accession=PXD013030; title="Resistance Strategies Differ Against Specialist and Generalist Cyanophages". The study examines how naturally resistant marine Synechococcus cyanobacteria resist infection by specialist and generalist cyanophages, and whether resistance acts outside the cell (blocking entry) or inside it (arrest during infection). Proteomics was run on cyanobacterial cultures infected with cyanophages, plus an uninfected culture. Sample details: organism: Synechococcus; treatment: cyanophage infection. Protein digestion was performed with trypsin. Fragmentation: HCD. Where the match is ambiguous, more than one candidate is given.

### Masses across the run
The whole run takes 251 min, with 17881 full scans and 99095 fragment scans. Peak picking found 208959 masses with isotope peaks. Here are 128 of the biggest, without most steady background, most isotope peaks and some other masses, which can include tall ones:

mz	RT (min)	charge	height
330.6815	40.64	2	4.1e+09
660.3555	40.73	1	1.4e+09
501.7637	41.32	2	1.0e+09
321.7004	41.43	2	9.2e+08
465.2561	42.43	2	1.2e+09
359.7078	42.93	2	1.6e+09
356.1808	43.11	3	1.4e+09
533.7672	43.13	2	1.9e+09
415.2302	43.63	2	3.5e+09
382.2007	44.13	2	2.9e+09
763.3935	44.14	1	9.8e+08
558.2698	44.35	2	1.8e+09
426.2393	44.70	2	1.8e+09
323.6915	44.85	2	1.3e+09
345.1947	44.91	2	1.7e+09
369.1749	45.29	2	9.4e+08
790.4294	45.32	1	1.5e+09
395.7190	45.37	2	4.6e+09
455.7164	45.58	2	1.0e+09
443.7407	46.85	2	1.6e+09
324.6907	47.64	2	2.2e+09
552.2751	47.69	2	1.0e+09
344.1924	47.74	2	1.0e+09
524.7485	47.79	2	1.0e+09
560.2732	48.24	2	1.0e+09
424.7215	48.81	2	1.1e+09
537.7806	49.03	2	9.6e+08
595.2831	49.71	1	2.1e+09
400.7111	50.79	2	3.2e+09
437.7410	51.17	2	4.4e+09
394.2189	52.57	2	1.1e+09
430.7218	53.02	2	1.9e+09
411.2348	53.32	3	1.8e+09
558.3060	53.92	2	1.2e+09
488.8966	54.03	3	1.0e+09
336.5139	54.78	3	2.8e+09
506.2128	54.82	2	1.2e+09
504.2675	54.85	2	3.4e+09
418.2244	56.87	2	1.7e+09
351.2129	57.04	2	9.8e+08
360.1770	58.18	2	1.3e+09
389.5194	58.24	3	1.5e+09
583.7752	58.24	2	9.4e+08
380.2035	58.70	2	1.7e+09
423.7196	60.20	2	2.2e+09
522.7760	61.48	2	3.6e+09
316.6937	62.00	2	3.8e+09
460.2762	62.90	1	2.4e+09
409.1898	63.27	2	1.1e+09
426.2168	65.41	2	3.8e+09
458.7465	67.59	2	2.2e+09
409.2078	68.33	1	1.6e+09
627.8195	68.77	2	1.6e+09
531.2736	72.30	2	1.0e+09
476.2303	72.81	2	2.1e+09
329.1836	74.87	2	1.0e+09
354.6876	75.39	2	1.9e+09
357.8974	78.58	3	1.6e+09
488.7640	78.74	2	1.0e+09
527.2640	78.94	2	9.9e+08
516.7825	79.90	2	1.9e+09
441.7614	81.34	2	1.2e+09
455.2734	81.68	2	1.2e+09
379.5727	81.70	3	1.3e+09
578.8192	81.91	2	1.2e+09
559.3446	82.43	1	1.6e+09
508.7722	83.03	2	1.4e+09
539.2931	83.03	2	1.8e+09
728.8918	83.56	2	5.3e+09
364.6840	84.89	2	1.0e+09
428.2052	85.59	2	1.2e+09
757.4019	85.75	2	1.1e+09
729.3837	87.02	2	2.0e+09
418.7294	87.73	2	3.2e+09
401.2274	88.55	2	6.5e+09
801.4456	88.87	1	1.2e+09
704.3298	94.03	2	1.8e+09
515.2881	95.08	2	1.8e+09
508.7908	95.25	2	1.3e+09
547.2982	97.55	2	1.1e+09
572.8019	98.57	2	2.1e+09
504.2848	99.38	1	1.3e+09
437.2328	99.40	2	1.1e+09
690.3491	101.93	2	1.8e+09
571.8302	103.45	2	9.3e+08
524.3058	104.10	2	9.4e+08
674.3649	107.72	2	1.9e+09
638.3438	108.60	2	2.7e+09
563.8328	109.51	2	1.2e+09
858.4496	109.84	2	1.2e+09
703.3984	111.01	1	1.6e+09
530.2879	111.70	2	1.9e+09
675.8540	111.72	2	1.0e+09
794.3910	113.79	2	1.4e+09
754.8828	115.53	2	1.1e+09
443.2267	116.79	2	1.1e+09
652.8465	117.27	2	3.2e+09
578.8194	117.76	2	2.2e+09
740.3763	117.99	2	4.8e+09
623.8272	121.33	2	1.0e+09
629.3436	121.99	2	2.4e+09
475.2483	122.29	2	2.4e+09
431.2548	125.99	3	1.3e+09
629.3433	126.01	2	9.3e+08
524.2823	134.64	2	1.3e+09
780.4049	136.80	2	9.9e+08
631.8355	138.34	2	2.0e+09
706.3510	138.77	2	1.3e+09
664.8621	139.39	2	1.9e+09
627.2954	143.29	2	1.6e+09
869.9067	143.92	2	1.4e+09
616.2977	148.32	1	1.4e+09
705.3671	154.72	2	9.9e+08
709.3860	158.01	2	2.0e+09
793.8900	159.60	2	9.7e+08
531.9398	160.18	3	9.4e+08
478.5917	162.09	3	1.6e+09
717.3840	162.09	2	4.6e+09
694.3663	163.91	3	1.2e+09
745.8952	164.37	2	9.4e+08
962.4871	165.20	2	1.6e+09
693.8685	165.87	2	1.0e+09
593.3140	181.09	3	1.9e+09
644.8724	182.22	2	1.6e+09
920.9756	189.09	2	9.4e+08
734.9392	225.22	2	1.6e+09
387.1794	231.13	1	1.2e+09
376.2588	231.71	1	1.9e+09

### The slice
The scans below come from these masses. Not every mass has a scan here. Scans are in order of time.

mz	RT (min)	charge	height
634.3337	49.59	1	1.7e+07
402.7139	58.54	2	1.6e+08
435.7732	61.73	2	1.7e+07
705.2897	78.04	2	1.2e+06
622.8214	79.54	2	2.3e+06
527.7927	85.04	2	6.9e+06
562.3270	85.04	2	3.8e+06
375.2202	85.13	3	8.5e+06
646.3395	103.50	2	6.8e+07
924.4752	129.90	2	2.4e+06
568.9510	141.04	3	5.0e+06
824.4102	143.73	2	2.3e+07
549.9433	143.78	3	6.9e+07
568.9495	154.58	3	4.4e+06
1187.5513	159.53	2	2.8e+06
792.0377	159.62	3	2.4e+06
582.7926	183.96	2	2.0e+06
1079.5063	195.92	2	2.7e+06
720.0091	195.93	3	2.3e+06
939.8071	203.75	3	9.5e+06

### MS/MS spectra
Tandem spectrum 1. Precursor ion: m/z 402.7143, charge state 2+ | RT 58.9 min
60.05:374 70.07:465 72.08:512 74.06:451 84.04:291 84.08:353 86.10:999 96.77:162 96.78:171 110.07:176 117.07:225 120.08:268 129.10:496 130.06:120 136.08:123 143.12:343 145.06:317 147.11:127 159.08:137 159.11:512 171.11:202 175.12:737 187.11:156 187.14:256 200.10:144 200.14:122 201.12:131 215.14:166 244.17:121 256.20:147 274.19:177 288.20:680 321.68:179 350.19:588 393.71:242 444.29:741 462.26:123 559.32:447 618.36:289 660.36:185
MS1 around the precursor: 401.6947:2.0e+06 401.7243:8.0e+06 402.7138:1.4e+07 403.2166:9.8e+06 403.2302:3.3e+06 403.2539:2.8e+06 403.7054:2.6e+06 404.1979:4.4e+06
Matched peaks: 175.12 y1, 274.19 y2, 444.29 y4, 559.32 y5, 660.36 y6, 145.06 b2, 321.68 y6-H2O++, 350.19 y7-H2O++, 60.05 a1, 117.07 a2, 393.71 precursor-H2O++, 143.12 int GL-CO, 159.08 int GT, 171.11 int GL, 72.08 Imm-V, 74.06 Imm-T, 86.10 Imm-L/I
What it could be:
1. SGTDGLVR	confident, 98%

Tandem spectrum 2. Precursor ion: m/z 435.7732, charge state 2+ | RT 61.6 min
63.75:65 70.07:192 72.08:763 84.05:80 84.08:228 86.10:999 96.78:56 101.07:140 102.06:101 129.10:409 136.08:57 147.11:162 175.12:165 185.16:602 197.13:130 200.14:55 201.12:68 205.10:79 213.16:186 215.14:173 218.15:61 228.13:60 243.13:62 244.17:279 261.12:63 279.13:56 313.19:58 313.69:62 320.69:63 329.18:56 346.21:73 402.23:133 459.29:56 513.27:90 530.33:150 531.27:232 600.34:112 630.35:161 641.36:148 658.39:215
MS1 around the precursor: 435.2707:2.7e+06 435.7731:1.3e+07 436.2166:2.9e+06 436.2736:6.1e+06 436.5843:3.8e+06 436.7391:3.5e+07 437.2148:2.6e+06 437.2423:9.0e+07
Matched peaks: 147.11 y1, 218.15 y2, 346.21 y3, 459.29 y4, 530.33 y5, 658.39 y6, 213.16 b2, 129.10 y1-H2O, 200.14 y2-H2O, 201.12 y2-NH3, 329.18 y3-NH3, 641.36 y6-NH3, 185.16 a2, 228.13 int VQ, 313.19 int QAI, 72.08 Imm-V, 84.05 Imm-Q-NH3, 84.08 Imm-K-NH3, 86.10 Imm-L/I, 101.07 Imm-Q
What it could be:
1. IVQAIQAK	confident, 99%

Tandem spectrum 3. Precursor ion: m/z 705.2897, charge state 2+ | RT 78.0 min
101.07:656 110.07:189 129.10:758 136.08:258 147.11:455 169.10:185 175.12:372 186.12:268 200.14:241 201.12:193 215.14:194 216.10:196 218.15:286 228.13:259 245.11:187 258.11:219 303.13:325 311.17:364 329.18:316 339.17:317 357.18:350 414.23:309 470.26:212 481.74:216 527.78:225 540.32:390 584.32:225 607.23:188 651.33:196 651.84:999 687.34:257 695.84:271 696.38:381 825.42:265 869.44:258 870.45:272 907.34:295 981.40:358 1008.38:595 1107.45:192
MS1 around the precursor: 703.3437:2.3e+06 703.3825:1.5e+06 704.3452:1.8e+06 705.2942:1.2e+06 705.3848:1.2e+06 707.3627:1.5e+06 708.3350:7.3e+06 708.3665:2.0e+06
Matched peaks: 607.23 y5, 907.34 y8, 1008.38 y9, 1107.45 y10, 303.13 b3, 101.07 Imm-Q, 110.07 Imm-H
What it could be:
1. SSQVTGNEFGSC(cam)H	leaning, 75%

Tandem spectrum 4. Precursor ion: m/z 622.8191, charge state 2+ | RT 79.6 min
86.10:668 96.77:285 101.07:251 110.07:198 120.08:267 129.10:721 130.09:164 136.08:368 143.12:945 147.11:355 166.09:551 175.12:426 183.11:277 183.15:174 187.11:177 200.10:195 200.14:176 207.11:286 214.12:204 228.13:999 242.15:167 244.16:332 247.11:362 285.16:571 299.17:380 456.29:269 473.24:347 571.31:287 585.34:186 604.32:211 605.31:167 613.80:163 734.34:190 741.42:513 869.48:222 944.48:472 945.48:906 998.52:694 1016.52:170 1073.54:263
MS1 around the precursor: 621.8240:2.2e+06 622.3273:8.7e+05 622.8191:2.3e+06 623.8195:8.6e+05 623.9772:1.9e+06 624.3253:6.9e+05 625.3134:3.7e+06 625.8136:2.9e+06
Matched peaks: 175.12 y1, 456.29 y4, 585.34 y5, 741.42 y7, 869.48 y8, 998.52 y9, 247.11 b2, 183.11 b2-CH4SO, 285.16 int QGV, 86.10 Imm-L/I, 101.07 Imm-Q
What it could be:
1. VM(ox)EQGVEPIAR	confident, 99%

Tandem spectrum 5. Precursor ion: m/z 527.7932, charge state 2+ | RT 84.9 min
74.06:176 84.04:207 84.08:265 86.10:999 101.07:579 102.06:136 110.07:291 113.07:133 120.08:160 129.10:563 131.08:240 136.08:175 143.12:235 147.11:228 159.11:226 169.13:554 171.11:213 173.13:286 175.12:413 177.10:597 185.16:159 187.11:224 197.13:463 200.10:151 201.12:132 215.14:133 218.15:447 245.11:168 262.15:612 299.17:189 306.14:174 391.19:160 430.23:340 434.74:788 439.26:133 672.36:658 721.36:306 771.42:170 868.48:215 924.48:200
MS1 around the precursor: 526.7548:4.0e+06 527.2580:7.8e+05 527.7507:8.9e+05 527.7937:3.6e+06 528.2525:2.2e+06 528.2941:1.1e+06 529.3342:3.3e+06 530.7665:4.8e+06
Matched peaks: 147.11 y1, 218.15 y2, 430.23 y4, 672.36 y6, 771.42 y7, 868.48 y8, 434.74 y8++, 187.11 b2, 129.10 y1-H2O, 201.12 y2-NH3, 159.11 a2, 439.26 int PVLE, 84.04 Imm-E-H2O, 84.08 Imm-K-NH3, 86.10 Imm-L/I, 102.06 Imm-E
What it could be:
1. VSPVLEPDAK	confident, 99%

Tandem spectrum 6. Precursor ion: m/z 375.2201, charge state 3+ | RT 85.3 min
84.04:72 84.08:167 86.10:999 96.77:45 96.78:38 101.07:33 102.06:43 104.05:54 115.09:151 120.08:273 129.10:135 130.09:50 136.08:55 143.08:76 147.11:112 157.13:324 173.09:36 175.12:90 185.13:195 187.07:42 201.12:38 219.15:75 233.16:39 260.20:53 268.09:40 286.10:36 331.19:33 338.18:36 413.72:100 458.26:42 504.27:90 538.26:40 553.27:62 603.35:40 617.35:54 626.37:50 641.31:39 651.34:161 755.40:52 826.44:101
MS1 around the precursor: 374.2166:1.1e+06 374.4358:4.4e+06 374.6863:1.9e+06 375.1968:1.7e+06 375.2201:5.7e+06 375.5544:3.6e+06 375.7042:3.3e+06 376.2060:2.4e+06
Matched peaks: 147.11 y1, 626.37 y6, 755.40 y7, 826.44 y8, 413.72 y8++, 185.13 b2, 129.10 y1-H2O, 130.09 y1-NH3, 201.12 y2-NH3, 157.13 a2, 115.09 int AA-CO, 143.08 int AA, 338.18 int SHL, 84.04 Imm-E-H2O, 84.08 Imm-K-NH3, 86.10 Imm-L/I, 102.06 Imm-E
What it could be:
1. LAIAESHLAAK	confident, 99%

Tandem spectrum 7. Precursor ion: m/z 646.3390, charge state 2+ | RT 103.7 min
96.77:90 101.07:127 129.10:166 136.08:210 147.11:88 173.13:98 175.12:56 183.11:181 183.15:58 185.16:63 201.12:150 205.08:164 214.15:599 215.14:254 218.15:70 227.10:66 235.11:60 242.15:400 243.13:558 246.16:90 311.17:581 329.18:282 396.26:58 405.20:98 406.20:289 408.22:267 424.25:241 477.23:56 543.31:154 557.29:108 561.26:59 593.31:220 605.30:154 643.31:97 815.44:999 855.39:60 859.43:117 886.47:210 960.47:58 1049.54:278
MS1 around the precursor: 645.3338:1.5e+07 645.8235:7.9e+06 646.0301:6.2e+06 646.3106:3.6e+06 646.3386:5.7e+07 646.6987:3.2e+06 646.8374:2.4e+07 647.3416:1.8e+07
Matched peaks: 175.12 y1, 605.30 y5, 815.44 y7, 408.22 y7++, 886.47 y8, 1049.54 y9, 243.13 b2, 406.20 b3, 477.23 b4, 215.14 a2, 235.11 int YA, 101.07 Imm-Q, 136.08 Imm-Y
What it could be:
1. LEYAPITQNSR	confident, 99%

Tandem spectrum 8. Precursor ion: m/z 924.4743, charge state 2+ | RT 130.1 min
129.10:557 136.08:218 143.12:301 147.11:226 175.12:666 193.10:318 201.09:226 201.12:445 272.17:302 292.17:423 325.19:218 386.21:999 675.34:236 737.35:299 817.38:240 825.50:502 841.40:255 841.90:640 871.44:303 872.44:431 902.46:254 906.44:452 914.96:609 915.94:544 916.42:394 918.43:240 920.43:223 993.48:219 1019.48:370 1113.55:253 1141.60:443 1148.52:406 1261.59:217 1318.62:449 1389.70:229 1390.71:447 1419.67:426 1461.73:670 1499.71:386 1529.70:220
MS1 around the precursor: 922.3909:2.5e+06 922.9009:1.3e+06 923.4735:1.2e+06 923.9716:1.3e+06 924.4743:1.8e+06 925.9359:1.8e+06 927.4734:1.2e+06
Matched peaks: 175.12 y1, 272.17 y2, 386.21 y3, 920.43 y8, 1461.73 b14, 914.96 precursor-H2O++
What it could be:
1. LREAGLSSIQSGFDNPR picked at isotope +1	leaning, 75%

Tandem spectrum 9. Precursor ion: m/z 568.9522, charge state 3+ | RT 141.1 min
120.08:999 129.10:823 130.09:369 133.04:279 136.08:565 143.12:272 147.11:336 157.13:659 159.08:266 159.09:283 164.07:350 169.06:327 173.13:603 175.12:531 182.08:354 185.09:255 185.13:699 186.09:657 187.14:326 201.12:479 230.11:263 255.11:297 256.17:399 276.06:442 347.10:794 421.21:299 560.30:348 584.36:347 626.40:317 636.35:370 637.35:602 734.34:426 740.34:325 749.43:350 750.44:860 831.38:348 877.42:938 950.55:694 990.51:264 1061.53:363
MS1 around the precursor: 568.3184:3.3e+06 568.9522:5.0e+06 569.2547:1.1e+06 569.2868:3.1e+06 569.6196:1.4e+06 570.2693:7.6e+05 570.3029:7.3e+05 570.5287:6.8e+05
Matched peaks: 147.11 y1, 877.42 y8, 990.51 y9, 1061.53 y10, 276.06 b2, 347.10 b3, 129.10 y1-H2O, 130.09 y1-NH3, 421.21 y4-NH3, 133.04 a1, 256.17 int ALA, 136.08 Imm-Y
What it could be:
1. C(cam)DALAIAIGTSH(cam)GAYK	doubtful, 35%

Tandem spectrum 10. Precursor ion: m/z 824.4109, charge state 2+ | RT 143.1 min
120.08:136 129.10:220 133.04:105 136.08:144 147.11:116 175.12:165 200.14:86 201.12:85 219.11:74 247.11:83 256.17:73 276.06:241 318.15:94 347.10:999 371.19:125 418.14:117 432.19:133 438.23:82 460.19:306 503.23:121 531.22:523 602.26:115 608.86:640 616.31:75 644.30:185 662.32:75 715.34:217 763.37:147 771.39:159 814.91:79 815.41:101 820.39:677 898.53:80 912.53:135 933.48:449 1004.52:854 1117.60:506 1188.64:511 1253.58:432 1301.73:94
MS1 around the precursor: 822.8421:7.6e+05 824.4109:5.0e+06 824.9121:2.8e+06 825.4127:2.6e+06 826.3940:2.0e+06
Matched peaks: 147.11 y1, 438.23 y4, 662.32 y6, 763.37 y7, 820.39 y8, 933.48 y9, 1004.52 y10, 1117.60 y11, 1188.64 y12, 1301.73 y13, 276.06 b2, 347.10 b3, 460.19 b4, 531.22 b5, 644.30 b6, 715.34 b7, 129.10 y1-H2O, 133.04 a1, 432.19 a4, 503.23 a5, 616.31 a6, 815.41 precursor-H2O++, 256.17 int ALA, 371.19 int DALA, 136.08 Imm-Y
What it could be:
1. C(cam)DALAIAIGTSHGAYK	confident, 99%

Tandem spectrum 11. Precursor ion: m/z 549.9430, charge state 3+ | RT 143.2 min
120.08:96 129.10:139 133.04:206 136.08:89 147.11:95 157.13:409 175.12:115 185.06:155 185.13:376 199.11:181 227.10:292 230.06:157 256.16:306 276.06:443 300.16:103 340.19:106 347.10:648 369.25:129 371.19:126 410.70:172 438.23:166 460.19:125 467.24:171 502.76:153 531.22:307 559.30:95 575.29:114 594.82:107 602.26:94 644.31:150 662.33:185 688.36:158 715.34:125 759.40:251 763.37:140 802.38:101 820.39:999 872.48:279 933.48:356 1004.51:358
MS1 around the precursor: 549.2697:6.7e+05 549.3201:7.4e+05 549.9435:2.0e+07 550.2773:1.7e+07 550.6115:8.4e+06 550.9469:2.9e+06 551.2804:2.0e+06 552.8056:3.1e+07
Same neutral mass as scan 10, at another charge and at about the same time. Shared peaks include that scan's b7, y1, y4, y6, y7, y8, y9 and y10.
Matched peaks: 147.11 y1, 438.23 y4, 575.29 y5, 662.33 y6, 763.37 y7, 820.39 y8, 410.70 y8++, 933.48 y9, 467.24 y9++, 1004.51 y10, 502.76 y10++, 559.30 y11++, 594.82 y12++, 276.06 b2, 347.10 b3, 460.19 b4, 531.22 b5, 644.31 b6, 715.34 b7, 129.10 y1-H2O, 802.38 y8-H2O, 133.04 a1, 157.13 int AL-CO, 185.13 int AL, 256.16 int ALA, 300.16 int DAL, 369.25 int ALAI, 371.19 int DALA, 136.08 Imm-Y
What it could be:
1. C(cam)DALAIAIGTSHGAYK	confident, 99%

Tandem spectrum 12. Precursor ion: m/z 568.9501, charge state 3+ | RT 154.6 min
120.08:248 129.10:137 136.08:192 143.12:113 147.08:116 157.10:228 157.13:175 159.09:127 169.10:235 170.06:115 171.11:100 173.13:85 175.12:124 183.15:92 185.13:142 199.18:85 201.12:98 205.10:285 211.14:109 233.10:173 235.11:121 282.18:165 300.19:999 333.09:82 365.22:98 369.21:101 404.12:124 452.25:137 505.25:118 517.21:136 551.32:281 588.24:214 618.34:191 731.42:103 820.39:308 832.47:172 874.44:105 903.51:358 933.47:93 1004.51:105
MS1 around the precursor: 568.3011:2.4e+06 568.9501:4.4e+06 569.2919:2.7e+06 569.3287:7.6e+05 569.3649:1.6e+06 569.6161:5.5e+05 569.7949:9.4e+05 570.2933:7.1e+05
Matched peaks: 820.39 y8, 933.47 y9, 1004.51 y10, 333.09 b2, 404.12 b3, 517.21 b4, 588.24 b5, 129.10 y1-H2O, 147.08 y2-NH3++, 136.08 Imm-Y
What it could be:
1. (cam)-C(cam)DALAIAIGTSHGAYK	doubtful, 35%

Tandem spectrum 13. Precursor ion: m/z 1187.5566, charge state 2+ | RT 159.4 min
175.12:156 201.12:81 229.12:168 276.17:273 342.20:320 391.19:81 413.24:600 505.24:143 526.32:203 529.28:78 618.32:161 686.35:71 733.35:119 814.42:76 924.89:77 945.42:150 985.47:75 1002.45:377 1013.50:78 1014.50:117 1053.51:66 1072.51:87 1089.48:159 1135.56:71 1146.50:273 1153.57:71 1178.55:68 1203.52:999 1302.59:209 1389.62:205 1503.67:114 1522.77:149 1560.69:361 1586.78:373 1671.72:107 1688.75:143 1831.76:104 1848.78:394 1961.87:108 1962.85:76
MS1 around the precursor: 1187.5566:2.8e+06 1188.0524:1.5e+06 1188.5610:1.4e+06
Matched peaks: 175.12 y1, 276.17 y2, 391.19 y3, 505.24 y4, 618.32 y5, 733.35 y6, 945.42 y8, 1002.45 y9, 1089.48 y10, 1146.50 y11, 1203.52 y12, 1302.59 y13, 1389.62 y14, 1503.67 y15, 1560.69 y16, 1688.75 y17, 1848.78 y18, 924.89 y18++, 1961.87 y19, 229.12 b2, 342.20 b3, 413.24 b4, 526.32 b5, 686.35 b6, 814.42 b7, 985.47 b9, 1072.51 b10, 1671.72 y17-NH3, 1831.76 y18-NH3, 1153.57 b11-H2O, 201.12 a2, 1178.55 precursor-H2O++
What it could be:
1. DLLAIC(cam)QGNSVGGSGPDDLNDTR	fairly confident, 90%

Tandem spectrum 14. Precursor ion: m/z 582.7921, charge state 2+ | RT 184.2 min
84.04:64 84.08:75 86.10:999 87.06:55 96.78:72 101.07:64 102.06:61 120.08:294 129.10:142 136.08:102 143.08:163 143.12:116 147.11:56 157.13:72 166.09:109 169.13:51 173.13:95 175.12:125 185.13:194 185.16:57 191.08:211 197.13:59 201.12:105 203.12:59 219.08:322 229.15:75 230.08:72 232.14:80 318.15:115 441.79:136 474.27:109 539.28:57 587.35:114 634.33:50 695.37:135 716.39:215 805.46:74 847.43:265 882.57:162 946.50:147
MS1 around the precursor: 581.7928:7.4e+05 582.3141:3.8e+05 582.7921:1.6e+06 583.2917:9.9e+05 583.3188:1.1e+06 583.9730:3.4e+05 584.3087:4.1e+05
Matched peaks: 175.12 y1, 232.14 y2, 474.27 y4, 587.35 y5, 716.39 y6, 847.43 y7, 946.50 y8, 219.08 b2, 318.15 b3, 191.08 a2, 84.04 Imm-E-H2O, 86.10 Imm-L/I, 102.06 Imm-E
What it could be:
1. AM(ox)VMEILEGR	confident, 99%

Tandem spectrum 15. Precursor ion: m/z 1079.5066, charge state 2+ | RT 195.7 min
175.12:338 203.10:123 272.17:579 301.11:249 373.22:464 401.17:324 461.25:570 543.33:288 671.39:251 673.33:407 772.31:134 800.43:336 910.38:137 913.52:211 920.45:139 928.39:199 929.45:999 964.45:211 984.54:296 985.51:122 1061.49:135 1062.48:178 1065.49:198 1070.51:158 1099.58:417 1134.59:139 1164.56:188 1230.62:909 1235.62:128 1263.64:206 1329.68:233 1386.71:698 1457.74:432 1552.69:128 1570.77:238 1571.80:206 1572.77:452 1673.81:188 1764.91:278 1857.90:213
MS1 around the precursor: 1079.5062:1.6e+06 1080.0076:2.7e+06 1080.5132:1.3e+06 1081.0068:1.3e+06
Matched peaks: 175.12 y1, 272.17 y2, 373.22 y3, 543.33 y5, 671.39 y6, 800.43 y7, 913.52 y8, 984.54 y9, 1099.58 y10, 1230.62 y11, 1329.68 y12, 1386.71 y13, 1457.74 y14, 1572.77 y15, 1673.81 y16, 1857.90 y18, 929.45 y18++, 301.11 b3, 772.31 b8, 920.45 y18-H2O++, 910.38 b10-H2O, 1070.51 precursor-H2O++, 401.17 int PSTD
What it could be:
1. GDQPSTDAGVMDALEQGLTPR	confident, 99%

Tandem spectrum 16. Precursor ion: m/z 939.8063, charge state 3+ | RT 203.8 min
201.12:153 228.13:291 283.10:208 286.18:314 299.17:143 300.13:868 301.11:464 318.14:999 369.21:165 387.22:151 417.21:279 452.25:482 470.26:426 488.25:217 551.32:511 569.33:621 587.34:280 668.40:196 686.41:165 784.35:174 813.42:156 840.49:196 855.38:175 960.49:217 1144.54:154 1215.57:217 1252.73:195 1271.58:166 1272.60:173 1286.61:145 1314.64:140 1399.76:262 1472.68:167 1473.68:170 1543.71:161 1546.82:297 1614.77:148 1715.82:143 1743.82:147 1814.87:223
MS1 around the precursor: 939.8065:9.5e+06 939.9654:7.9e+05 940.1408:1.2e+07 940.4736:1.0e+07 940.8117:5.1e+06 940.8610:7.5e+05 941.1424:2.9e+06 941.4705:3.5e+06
Matched peaks: 318.14 y3, 417.21 y4, 488.25 y5, 1271.58 y12, 286.18 b3, 387.22 b4, 587.34 b6, 686.41 b7, 1399.76 b15, 1546.82 b16, 300.13 y3-H2O, 301.11 y3-NH3, 369.21 b4-H2O, 470.26 b5-H2O, 569.33 b6-H2O, 668.40 b7-H2O, 201.12 int VT, 228.13 int VQ, 299.17 int AVQ
What it could be:
1. SVVTTVVTAADAAGRFPSQNDLEAVQGN	fairly confident, 90%

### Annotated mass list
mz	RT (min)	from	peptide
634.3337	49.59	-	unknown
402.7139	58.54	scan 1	SGTDGLVR
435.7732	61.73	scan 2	IVQAIQAK
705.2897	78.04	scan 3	SSQVTGNEFGSC(cam)H (uncertain)
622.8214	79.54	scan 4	VM(ox)EQGVEPIAR
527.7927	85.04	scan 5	VSPVLEPDAK
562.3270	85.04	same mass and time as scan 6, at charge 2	LAIAESHLAAK
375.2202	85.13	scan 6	LAIAESHLAAK
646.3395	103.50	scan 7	LEYAPITQNSR
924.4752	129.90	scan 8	LREAGLSSIQSGFDNPR picked at isotope +1 (uncertain)
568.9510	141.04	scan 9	C(cam)DALAIAIGTSH(cam)GAYK (only a guess)
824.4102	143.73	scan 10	C(cam)DALAIAIGTSHGAYK
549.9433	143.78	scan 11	C(cam)DALAIAIGTSHGAYK
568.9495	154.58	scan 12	(cam)-C(cam)DALAIAIGTSHGAYK (only a guess)
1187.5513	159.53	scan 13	DLLAIC(cam)QGNSVGGSGPDDLNDTR
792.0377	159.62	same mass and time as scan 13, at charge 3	DLLAIC(cam)QGNSVGGSGPDDLNDTR
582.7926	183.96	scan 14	AM(ox)VMEILEGR
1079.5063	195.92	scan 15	GDQPSTDAGVMDALEQGLTPR
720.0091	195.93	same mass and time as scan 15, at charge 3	GDQPSTDAGVMDALEQGLTPR
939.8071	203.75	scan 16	SVVTTVVTAADAAGRFPSQNDLEAVQGN